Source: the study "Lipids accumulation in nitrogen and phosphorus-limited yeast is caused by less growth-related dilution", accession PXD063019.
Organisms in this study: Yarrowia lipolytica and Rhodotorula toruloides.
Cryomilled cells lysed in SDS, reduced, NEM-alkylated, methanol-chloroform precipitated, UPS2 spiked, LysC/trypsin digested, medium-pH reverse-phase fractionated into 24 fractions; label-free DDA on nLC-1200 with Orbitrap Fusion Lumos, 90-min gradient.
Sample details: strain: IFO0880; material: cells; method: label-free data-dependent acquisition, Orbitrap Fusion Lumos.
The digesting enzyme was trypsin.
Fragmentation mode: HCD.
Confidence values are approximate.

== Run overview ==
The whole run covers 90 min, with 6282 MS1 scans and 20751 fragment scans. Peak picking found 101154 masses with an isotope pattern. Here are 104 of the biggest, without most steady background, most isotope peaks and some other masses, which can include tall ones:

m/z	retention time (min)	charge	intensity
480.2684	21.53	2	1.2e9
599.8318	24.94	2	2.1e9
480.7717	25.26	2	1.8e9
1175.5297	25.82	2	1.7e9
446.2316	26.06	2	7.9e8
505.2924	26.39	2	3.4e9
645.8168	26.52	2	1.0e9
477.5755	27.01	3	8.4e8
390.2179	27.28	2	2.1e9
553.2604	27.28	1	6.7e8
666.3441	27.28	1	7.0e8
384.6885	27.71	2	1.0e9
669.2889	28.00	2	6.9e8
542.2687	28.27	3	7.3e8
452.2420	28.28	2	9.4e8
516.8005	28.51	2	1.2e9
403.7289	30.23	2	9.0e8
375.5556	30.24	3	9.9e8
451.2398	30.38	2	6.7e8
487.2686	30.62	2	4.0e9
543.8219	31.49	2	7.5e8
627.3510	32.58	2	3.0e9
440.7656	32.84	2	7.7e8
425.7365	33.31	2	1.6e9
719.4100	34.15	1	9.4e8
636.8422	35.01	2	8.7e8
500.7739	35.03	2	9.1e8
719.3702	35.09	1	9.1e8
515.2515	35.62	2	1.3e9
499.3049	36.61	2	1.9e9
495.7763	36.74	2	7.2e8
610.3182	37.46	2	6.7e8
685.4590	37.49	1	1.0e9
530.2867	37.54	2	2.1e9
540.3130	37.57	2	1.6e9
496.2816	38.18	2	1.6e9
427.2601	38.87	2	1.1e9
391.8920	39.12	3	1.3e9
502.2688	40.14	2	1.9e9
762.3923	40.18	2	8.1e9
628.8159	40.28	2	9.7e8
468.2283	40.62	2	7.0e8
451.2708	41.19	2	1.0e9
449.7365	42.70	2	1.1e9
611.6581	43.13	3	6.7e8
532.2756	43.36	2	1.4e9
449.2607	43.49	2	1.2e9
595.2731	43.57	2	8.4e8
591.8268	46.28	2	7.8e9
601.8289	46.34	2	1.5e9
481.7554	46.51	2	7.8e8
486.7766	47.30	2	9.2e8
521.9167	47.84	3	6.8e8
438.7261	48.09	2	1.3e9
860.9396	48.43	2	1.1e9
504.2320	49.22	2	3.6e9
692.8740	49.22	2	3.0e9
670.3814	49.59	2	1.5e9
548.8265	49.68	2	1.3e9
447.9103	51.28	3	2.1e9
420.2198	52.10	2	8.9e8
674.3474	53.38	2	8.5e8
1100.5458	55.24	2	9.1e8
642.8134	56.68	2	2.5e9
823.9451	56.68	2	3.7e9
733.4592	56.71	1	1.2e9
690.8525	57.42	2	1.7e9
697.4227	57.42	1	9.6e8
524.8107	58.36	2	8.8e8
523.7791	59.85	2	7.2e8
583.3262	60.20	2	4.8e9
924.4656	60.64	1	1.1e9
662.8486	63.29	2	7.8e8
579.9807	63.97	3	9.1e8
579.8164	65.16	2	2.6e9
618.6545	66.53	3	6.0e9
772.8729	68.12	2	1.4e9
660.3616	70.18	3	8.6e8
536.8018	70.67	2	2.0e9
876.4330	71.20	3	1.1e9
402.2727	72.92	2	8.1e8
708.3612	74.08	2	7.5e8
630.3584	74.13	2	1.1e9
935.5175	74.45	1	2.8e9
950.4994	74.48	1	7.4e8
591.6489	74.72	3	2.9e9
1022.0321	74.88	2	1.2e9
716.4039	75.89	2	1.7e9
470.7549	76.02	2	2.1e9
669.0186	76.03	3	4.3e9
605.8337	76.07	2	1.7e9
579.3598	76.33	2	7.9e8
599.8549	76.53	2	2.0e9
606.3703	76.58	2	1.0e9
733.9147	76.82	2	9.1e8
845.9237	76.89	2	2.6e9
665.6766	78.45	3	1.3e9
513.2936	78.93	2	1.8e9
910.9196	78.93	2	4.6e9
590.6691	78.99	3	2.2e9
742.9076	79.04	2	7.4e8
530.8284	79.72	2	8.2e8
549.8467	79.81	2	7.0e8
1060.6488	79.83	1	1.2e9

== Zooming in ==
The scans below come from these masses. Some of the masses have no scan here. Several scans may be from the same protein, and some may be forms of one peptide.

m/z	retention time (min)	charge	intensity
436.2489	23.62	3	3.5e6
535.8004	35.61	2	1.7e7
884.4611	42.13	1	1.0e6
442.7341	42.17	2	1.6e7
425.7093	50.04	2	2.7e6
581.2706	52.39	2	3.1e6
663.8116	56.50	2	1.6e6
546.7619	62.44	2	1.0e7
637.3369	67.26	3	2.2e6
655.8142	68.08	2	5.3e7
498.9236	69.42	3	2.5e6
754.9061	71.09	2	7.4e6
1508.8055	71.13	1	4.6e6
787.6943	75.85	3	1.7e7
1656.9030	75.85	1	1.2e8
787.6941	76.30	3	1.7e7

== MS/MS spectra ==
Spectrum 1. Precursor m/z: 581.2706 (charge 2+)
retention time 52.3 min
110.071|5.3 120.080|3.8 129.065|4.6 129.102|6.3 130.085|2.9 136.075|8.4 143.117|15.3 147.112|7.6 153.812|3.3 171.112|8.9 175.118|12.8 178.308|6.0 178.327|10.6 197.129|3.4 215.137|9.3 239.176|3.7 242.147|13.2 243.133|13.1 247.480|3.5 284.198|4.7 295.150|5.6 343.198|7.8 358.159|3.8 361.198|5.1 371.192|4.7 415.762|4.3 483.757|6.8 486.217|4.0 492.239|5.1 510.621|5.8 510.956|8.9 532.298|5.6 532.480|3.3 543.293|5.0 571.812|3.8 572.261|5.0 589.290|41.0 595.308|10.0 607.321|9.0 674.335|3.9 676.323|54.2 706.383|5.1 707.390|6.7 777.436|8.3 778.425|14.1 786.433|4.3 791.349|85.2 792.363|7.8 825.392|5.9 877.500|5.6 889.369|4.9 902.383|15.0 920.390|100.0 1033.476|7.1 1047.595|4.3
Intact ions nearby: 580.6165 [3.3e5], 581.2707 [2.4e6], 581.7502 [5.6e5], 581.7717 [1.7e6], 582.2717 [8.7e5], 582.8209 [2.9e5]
Identified fragments: y1 at 175.118; y2 at 361.198; y3 at 492.239; y4 at 589.290; y5 at 676.323; y6 at 791.349; y7 at 920.390; y8 at 1033.476; b2 at 129.065; b3 at 242.147; b4 at 371.192; b5 at 486.217; y7-H2O at 902.383; a4 at 343.198; prec-H2O^2 at 572.261; int GI-CO at 143.117; int GI at 171.112; int IE-CO at 215.137; int IE at 243.133; int IED at 358.159
Best match: AGIEDSPMWR
Assignment confidence: 0.99
From: G-patch domain-containing protein (FGENESH: predicted gene_12.317, A0A0K3CSY8)

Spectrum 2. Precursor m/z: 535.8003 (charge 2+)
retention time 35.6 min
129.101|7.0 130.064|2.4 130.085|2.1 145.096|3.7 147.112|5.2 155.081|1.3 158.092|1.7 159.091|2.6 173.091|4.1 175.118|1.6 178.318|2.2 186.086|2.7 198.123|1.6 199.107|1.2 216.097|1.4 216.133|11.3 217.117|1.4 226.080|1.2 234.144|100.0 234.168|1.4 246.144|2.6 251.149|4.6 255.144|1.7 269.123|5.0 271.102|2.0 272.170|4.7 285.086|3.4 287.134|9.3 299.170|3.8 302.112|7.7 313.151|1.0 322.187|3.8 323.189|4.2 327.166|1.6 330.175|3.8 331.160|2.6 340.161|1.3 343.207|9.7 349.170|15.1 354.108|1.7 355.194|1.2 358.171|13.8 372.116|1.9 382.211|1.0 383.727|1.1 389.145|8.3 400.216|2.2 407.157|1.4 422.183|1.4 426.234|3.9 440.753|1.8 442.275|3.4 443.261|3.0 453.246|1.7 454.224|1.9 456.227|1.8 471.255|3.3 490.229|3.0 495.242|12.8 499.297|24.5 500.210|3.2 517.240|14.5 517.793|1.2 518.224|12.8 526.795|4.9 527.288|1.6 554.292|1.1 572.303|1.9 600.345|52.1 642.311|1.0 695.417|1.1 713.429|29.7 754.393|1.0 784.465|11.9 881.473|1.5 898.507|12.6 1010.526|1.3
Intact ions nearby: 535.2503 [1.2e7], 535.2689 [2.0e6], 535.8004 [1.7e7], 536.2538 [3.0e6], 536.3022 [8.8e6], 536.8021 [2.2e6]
Identified fragments: y1 at 175.118; y2 at 272.170; y3 at 343.207; y4 at 442.275; y5 at 499.297; y6 at 600.345; y7 at 713.429; y8 at 784.465; y9 at 898.507; b2 at 173.091; b3 at 287.134; b4 at 358.171; b5 at 471.255; b6 at 572.303; y1-NH3 at 158.092; y2-NH3 at 255.144; y7-H2O at 695.417; y8-H2O^2 at 383.727; y9-NH3 at 881.473; y9-H2O^2 at 440.753; b2-H2O at 155.081; b3-H2O at 269.123; b4-H2O at 340.161; b5-H2O at 453.246; b5-NH3 at 454.224; b6-H2O at 554.292; a2 at 145.096; a4 at 330.175; a5 at 443.261; prec-H2O^2 at 526.795; prec-NH3^2 at 527.288; int NA at 186.086; int TN at 216.097; int NAL at 299.170; int TNAL at 400.216
Best match: ATNALTGVAPR
Assignment confidence: 0.99
From: Transcription factor IIIC, subunit 5 (FGENESH: predicted gene_9.281, A0A0K3CH79)

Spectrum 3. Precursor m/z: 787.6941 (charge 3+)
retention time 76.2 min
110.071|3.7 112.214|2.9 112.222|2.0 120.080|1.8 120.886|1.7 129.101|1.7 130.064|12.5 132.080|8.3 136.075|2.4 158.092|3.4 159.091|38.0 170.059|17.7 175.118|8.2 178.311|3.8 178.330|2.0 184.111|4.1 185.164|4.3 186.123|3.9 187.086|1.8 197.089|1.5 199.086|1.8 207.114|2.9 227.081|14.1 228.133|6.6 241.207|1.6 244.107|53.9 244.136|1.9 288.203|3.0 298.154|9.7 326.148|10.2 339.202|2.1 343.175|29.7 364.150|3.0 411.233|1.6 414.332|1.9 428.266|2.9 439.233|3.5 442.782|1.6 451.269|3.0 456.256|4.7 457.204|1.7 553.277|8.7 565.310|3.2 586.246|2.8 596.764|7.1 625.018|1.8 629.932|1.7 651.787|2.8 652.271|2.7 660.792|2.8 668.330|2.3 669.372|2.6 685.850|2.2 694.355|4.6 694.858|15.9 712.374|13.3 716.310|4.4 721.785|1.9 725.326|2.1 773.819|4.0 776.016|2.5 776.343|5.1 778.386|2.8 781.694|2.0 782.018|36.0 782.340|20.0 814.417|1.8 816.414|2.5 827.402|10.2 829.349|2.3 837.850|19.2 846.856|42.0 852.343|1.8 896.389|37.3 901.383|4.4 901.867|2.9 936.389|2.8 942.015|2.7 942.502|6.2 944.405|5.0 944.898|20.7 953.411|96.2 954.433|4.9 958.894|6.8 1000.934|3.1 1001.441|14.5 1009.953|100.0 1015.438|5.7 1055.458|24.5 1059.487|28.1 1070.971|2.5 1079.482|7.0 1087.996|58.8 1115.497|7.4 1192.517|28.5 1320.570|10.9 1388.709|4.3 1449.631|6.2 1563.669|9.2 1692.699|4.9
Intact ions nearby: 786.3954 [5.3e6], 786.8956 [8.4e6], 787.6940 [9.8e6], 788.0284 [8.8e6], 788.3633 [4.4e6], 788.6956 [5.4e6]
Identified fragments: y1 at 175.118; y2 at 288.203; y3 at 451.269; y4 at 565.310; y5 at 712.374; y6 at 827.402; y7 at 1055.458; y8 at 1192.517; y8^2 at 596.764; y9 at 1320.570; y9^2 at 660.792; y10 at 1449.631; y10^2 at 725.326; y11 at 1563.669; y11^2 at 782.340; y12 at 1692.699; y12^2 at 846.856; y13^2 at 896.389; y14^2 at 953.411; y15^2 at 1009.953; y16^2 at 1059.487; y17^2 at 1087.996; b2 at 244.107; b3 at 343.175; b4 at 456.256; b6 at 669.372; y1-NH3 at 158.092; y9-H2O^2 at 651.787; y9-NH3^2 at 652.271; y10-H2O^2 at 716.310; y11-NH3^2 at 773.819; y12-H2O^2 at 837.850; y14-H2O^2 at 944.405; y14-NH3^2 at 944.898; y15-H2O^2 at 1000.934; y15-NH3^2 at 1001.441; y17-NH3^2 at 1079.482; b5-NH3 at 553.277; a4 at 428.266; prec-H2O^3 at 781.694; prec-NH3^3 at 782.018; int IN at 228.133; int NVEN at 457.204; imm H at 110.071; imm F at 120.080; imm Y at 136.075; imm W at 159.091
Best match: WGVINVENEQHC(nem)DFNYLR
Assignment confidence: 0.99
From: RHTO0S15e04170g1_1 (RHTO0S_15e04170g, A0A061BDC1)

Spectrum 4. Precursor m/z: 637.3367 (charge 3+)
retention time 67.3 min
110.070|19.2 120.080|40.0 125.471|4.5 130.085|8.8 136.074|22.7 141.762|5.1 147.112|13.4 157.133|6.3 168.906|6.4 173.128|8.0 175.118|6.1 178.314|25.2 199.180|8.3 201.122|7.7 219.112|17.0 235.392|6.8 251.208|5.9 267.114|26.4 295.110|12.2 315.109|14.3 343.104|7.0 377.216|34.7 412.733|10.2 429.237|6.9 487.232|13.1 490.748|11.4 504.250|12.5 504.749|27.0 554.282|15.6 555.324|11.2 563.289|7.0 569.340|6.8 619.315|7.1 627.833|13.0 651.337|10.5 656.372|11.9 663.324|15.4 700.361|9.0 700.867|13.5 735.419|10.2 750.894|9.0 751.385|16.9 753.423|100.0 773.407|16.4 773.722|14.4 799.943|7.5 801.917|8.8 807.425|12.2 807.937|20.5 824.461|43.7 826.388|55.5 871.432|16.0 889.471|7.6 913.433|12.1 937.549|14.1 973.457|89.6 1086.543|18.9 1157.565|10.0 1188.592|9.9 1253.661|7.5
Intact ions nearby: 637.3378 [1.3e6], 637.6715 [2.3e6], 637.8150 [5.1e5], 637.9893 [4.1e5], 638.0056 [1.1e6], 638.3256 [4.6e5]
Identified fragments: y1 at 147.112; y5 at 555.324; y6 at 656.372; y7 at 753.423; y7^2 at 377.216; y8 at 824.461; y8^2 at 412.733; y9 at 937.549; b5 at 663.324; b6 at 826.388; b7 at 973.457; b7^2 at 487.232; b8 at 1086.543; b9 at 1157.565; y1-NH3 at 130.085; y7-H2O at 735.419; y8-NH3 at 807.425; imm H at 110.070; imm F at 120.080; imm Y at 136.074
Best match: IHAC(nem)LYFIAPTGHTLK
Assignment confidence: 0.99
From: RHTO0S15e04170g1_1 (RHTO0S_15e04170g, A0A061BDC1)

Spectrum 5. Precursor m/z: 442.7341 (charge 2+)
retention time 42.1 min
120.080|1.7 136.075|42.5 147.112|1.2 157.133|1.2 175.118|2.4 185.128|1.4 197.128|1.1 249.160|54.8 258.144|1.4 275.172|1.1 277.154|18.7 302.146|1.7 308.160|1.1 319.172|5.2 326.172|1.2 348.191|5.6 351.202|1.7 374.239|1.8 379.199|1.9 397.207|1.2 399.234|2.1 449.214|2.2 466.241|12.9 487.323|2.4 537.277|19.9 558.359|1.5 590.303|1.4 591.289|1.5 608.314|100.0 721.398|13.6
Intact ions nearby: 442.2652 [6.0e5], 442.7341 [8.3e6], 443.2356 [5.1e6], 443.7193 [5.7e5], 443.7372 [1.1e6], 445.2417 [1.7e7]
Identified fragments: y1 at 175.118; y3 at 319.172; y4 at 466.241; y5 at 537.277; y6 at 608.314; y7 at 721.398; b2 at 277.154; b3 at 348.191; y3-NH3 at 302.146; y4-NH3 at 449.214; y6-H2O at 590.303; y6-NH3 at 591.289; a2 at 249.160; int LA-CO at 157.133; int LA at 185.128; imm F at 120.080; imm Y at 136.075
Best match: YLAAFGSR
Assignment confidence: 0.99
From: Uncharacterized protein (FGENESH: predicted gene_8.125, A0A0K3CFC6)

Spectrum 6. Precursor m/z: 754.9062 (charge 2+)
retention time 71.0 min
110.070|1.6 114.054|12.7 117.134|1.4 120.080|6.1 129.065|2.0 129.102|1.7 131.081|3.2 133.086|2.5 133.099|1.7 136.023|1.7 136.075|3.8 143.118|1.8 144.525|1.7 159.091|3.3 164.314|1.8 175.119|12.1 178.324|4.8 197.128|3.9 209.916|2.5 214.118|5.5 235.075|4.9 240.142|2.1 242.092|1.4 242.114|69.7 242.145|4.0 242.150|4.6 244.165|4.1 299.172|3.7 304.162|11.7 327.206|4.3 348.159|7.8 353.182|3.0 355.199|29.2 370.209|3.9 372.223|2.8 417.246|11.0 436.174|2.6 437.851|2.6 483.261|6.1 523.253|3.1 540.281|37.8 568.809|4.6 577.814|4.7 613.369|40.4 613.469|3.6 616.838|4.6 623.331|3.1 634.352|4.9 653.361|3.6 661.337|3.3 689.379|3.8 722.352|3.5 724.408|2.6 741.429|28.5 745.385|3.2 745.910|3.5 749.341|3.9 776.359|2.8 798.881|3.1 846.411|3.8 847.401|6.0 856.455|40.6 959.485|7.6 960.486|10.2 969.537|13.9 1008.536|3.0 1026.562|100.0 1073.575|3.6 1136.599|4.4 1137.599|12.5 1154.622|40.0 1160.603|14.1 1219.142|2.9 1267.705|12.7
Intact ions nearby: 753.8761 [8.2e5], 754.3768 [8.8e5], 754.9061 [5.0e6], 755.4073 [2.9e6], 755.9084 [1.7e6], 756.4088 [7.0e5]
Identified fragments: y1 at 175.119; y2 at 304.162; y3 at 417.246; y5 at 613.369; y6 at 741.429; y7 at 856.455; y8 at 969.537; y9 at 1026.562; y10 at 1154.622; y10^2 at 577.814; y11 at 1267.705; y11^2 at 634.352; b1 at 114.054; b2 at 242.114; b3 at 355.199; b4 at 483.261; b5 at 540.281; b6 at 653.361; y6-NH3 at 724.408; y10-H2O at 1136.599; y10-NH3 at 1137.599; y10-H2O^2 at 568.809; y12-H2O^2 at 689.379; b5-NH3 at 523.253; a2 at 214.118; a3 at 327.206; prec-H2O^2 at 745.910; int PV at 197.128; int QL at 242.150; int LQG at 299.172; int QLQ at 370.209
Best match: (ac)-AQLQGLDQPVLER
Assignment confidence: 0.99
From: Uncharacterized protein (FGENESH: predicted gene_8.125, A0A0K3CFC6)

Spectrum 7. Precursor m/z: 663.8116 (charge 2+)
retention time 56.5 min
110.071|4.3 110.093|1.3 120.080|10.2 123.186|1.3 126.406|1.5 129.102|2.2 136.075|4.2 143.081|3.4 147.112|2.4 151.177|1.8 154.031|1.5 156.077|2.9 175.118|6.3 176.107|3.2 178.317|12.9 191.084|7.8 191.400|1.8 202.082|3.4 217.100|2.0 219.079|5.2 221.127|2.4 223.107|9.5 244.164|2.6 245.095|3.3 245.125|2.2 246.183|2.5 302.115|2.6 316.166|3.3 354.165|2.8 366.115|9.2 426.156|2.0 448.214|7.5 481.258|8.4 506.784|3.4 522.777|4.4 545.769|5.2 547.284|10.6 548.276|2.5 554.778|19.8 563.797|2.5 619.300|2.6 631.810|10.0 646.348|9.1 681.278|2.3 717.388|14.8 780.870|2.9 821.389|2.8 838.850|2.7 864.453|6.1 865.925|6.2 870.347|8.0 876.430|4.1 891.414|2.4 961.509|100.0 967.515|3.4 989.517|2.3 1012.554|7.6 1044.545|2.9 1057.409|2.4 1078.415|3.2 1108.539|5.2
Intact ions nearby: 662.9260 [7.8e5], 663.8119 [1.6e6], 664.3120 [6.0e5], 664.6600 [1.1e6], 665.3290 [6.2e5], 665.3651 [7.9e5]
Identified fragments: y1 at 175.118; y4 at 448.214; y5 at 547.284; y6 at 646.348; y7 at 717.388; y8 at 864.453; y9 at 961.509; y9^2 at 481.258; y10 at 1108.539; y10^2 at 554.778; b2 at 219.079; b3 at 366.115; b6 at 681.278; y10-CH4SO at 1044.545; y10-CH4SO^2 at 522.777; y10-H2O^2 at 545.769; b3-CH4SO at 302.115; a2 at 191.084; prec-CH4SO^2 at 631.810; int M(ox)P-CO at 217.100; int M(ox)P at 245.095; int PFA at 316.166; imm F at 120.080
Best match: SMM(ox)PFAVVGSER
Assignment confidence: 0.99
From: RHTO0S15e04170g1_1 (RHTO0S_15e04170g, A0A061BDC1)

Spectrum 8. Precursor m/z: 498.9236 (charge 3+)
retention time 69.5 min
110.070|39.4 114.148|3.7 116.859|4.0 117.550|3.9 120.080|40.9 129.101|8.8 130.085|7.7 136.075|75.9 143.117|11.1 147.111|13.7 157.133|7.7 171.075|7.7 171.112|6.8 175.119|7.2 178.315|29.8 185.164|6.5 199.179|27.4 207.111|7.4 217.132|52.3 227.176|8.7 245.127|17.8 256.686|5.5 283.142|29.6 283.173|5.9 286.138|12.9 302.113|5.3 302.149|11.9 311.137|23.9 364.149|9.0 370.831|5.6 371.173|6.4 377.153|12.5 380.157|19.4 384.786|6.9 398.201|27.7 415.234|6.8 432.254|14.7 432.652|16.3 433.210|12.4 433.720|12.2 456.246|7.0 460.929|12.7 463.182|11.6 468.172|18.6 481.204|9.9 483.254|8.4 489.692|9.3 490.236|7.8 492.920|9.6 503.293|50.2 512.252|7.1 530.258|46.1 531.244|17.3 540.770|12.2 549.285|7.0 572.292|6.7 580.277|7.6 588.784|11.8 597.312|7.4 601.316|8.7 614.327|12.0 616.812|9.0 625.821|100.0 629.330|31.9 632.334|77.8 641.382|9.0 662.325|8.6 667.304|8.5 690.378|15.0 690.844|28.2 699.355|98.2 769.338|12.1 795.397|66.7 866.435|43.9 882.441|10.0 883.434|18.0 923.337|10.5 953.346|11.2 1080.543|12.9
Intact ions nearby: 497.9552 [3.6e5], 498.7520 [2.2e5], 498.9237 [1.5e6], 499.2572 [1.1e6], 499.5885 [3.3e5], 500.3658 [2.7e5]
Identified fragments: -
Best match: no confident match

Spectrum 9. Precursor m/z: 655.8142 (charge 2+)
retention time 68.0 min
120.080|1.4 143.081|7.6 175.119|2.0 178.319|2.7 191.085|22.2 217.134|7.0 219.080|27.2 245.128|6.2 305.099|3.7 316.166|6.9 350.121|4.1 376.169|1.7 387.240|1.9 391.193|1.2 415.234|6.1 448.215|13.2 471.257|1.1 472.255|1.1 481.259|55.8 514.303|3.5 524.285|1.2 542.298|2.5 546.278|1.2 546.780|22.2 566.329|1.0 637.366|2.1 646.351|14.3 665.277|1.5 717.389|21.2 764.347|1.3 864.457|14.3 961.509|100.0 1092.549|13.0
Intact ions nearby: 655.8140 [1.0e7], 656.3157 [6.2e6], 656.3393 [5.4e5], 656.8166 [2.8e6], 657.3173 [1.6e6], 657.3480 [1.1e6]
Relative to scan 7, this peptide measures about 15.99 Da lighter. The peaks in common include that scan's b2, y1, y4, y6, y7, y8, y9 and y9^2. Shifted by that mass, divided by the ion's charge: that scan's b3 to 350.121, b6 to 665.277, y10 to 1092.549, y10^2 to 546.780.
Identified fragments: y1 at 175.119; y3 at 391.193; y4 at 448.215; y6 at 646.351; y7 at 717.389; y8 at 864.457; y9 at 961.509; y9^2 at 481.259; y10 at 1092.549; y10^2 at 546.780; b2 at 219.080; b3 at 350.121; b6 at 665.277; b7 at 764.347; y9-H2O^2 at 472.255; a2 at 191.085; int PF-CO at 217.134; int PF at 245.128; int PFA at 316.166; int MPF at 376.169; int PFAV at 415.234; int PFAVV at 514.303; imm F at 120.080
Best match: SMMPFAVVGSER
Assignment confidence: 0.99
From: RHTO0S15e04170g1_1 (RHTO0S_15e04170g, A0A061BDC1)

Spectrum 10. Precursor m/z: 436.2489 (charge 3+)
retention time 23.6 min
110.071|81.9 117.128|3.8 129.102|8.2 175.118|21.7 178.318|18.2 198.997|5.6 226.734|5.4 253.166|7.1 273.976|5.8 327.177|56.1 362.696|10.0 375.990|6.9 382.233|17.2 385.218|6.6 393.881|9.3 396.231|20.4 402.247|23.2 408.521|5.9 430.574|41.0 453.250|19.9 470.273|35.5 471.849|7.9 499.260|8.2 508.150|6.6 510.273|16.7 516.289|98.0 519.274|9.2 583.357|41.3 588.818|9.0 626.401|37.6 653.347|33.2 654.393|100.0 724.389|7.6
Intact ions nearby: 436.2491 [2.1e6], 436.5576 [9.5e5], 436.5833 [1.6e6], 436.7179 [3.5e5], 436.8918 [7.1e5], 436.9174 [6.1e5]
Identified fragments: y1 at 175.118; y3 at 402.247; y4 at 516.289; y5 at 653.347; y5^2 at 327.177; y6 at 724.389; y6^2 at 362.696; y9^2 at 519.274; b4 at 470.273; b5 at 583.357; b6 at 654.393; b7^2 at 396.231; b8^2 at 453.250; b9^2 at 510.273; y3-NH3 at 385.218; y4-NH3 at 499.260; y10-NH3^2 at 588.818; b2-NH3 at 253.166; a6 at 626.401; prec-NH3^3 at 430.574; imm H at 110.071
Best match: IRAELAHNNIR
Assignment confidence: 0.99
From: RHTO0S15e04170g1_1 (RHTO0S_15e04170g, A0A061BDC1)

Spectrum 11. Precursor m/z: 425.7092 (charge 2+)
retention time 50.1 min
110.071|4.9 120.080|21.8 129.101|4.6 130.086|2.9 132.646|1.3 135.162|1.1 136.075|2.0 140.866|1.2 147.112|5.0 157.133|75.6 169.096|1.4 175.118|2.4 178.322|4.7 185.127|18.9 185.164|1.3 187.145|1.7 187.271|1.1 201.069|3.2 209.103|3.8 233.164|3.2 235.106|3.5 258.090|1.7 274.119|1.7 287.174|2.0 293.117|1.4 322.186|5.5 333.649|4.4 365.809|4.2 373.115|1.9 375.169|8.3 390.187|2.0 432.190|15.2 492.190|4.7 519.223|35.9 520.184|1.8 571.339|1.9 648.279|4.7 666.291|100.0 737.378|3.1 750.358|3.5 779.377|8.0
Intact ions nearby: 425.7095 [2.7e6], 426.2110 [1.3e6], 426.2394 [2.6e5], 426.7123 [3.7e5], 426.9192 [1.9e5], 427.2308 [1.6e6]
Identified fragments: y1 at 147.112; y2 at 375.169; y3 at 432.190; y4 at 519.223; y5 at 666.291; y5^2 at 333.649; y6 at 779.377; y6^2 at 390.187; b2 at 185.127; y1-H2O at 129.101; y1-NH3 at 130.086; y5-H2O at 648.279; a2 at 157.133; int FS at 235.106; int SGC(nem) at 373.115; int FSGC(nem) at 520.184; imm F at 120.080
Best match: ALFSGC(nem)K
Assignment confidence: 0.99
From: Uncharacterized protein (FGENESH: predicted gene_8.125, A0A0K3CFC6)

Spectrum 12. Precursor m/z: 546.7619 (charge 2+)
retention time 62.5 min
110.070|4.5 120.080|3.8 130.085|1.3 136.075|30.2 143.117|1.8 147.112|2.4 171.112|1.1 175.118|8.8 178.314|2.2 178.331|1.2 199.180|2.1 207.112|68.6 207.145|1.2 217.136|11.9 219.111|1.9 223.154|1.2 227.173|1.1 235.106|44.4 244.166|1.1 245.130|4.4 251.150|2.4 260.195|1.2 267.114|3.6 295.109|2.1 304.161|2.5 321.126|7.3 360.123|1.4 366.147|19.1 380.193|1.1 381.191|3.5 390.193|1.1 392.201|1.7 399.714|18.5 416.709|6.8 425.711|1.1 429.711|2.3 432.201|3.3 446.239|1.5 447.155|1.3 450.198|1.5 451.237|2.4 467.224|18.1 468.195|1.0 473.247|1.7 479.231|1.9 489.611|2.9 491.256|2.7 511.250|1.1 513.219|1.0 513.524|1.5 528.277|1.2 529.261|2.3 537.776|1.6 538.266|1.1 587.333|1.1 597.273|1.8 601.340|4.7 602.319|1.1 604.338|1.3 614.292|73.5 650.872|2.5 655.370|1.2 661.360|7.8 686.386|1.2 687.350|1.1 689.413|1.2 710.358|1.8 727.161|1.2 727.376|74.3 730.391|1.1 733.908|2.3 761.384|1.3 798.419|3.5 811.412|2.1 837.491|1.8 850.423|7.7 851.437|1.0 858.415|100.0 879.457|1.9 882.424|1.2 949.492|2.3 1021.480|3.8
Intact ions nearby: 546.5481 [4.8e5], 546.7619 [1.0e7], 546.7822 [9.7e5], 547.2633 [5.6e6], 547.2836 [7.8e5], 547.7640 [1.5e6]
Identified fragments: y1 at 175.118; y2 at 304.161; y3 at 467.224; y4 at 614.292; y5 at 727.376; y6 at 858.415; y6^2 at 429.711; y7 at 1021.480; b2 at 235.106; b3 at 366.147; b4 at 479.231; y3-NH3 at 450.198; a2 at 207.112; a4 at 451.237; int ML-CO at 217.136; int ML at 245.130; int YM-CO at 267.114; int YM at 295.109; int MLF at 392.201; imm F at 120.080; imm Y at 136.075
Best match: AYMLFYER
Assignment confidence: 0.99
From: ubiquitinyl hydrolase 1 (FGENESH: predicted gene_3.166, A0A0K3C824)

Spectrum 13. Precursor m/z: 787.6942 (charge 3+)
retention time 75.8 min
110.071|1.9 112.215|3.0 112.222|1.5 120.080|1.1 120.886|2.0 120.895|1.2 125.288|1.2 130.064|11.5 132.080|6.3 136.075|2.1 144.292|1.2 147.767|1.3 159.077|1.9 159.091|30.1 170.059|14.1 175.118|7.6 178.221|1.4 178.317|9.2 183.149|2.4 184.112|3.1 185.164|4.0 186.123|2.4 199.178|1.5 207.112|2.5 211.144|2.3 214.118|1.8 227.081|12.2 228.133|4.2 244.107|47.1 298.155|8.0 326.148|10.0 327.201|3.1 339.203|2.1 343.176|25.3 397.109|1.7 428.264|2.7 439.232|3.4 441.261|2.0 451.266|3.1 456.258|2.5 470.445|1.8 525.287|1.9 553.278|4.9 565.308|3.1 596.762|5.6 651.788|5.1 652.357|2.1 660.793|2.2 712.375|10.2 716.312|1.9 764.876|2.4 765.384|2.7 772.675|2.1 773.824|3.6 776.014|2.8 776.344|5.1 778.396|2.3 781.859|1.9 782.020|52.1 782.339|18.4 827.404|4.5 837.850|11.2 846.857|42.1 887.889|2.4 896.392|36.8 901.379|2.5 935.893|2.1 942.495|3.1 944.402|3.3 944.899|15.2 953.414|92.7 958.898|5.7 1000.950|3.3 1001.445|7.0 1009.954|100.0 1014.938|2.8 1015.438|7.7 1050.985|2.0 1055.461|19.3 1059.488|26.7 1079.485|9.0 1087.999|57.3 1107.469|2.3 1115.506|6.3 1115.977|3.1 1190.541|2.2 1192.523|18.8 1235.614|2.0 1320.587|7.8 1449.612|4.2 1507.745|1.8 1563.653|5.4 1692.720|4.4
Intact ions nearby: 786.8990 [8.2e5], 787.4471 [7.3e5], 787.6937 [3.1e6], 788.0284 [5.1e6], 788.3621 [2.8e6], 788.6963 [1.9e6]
Same precursor as scan 3 and at about the same time. Recurring here: scan 3's y11^2, y12, y12^2, y13^2, y14^2, y15^2, y16^2 and y17^2.
Identified fragments: y1 at 175.118; y3 at 451.266; y4 at 565.308; y5 at 712.375; y6 at 827.404; y7 at 1055.461; y8 at 1192.523; y8^2 at 596.762; y9 at 1320.587; y9^2 at 660.793; y10 at 1449.612; y11 at 1563.653; y11^2 at 782.339; y12 at 1692.720; y12^2 at 846.857; y13^2 at 896.392; y14^2 at 953.414; y15^2 at 1009.954; y16^2 at 1059.488; y17^2 at 1087.999; b2 at 244.107; b3 at 343.176; b4 at 456.258; y9-H2O^2 at 651.788; y10-H2O^2 at 716.312; y11-NH3^2 at 773.824; y12-H2O^2 at 837.850; y14-H2O^2 at 944.402; y14-NH3^2 at 944.899; y15-H2O^2 at 1000.950; y15-NH3^2 at 1001.445; y16-NH3^2 at 1050.985; y17-NH3^2 at 1079.485; b5-NH3 at 553.278; a4 at 428.264; prec-NH3^3 at 782.020; int NV-CO at 186.123; int NV at 214.118; int IN at 228.133; int VIN at 327.201; imm H at 110.071; imm F at 120.080; imm Y at 136.075; imm W at 159.091
Best match: WGVINVENEQHC(nem)DFNYLR
Assignment confidence: 0.99
From: RHTO0S15e04170g1_1 (RHTO0S_15e04170g, A0A061BDC1)

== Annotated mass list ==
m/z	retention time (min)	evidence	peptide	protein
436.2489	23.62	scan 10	IRAELAHNNIR	RHTO0S15e04170g1_1 (A0A061BDC1)
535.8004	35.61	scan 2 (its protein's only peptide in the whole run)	ATNALTGVAPR	Transcription factor IIIC, subunit 5 (A0A0K3CH79) (rests on one peptide)
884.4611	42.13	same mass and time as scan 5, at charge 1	YLAAFGSR	Uncharacterized protein (A0A0K3CFC6)
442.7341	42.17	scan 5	YLAAFGSR	Uncharacterized protein (A0A0K3CFC6)
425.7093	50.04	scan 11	ALFSGC(nem)K	Uncharacterized protein (A0A0K3CFC6)
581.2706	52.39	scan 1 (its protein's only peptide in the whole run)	AGIEDSPMWR	G-patch domain-containing protein (A0A0K3CSY8) (rests on one peptide)
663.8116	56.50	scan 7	SMM(ox)PFAVVGSER	RHTO0S15e04170g1_1 (A0A061BDC1)
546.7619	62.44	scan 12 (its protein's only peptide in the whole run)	AYMLFYER	ubiquitinyl hydrolase 1 (A0A0K3C824) (rests on one peptide)
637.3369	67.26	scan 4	IHAC(nem)LYFIAPTGHTLK	RHTO0S15e04170g1_1 (A0A061BDC1)
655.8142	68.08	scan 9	SMMPFAVVGSER	RHTO0S15e04170g1_1 (A0A061BDC1)
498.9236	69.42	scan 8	unassigned	-
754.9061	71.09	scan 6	(ac)-AQLQGLDQPVLER	Uncharacterized protein (A0A0K3CFC6)
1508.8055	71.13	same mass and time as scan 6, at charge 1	(ac)-AQLQGLDQPVLER	Uncharacterized protein (A0A0K3CFC6)
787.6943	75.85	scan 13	WGVINVENEQHC(nem)DFNYLR	RHTO0S15e04170g1_1 (A0A061BDC1)
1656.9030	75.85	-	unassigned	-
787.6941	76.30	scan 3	WGVINVENEQHC(nem)DFNYLR	RHTO0S15e04170g1_1 (A0A061BDC1)

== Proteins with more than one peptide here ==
- Scans 3, 4, 7, 9, 10 and 13: 4 peptides of RHTO0S15e04170g1_1 (RHTO0S_15e04170g, A0A061BDC1). These scans cover residues 148-163, 201-211, 233-244 and 260-277 of its 321 residues.
- Scans 5, 6 and 11: 3 peptides of Uncharacterized protein (FGENESH: predicted gene_8.125, A0A0K3CFC6). These scans cover residues 2-14, 184-190 and 308-315 of its 458 residues.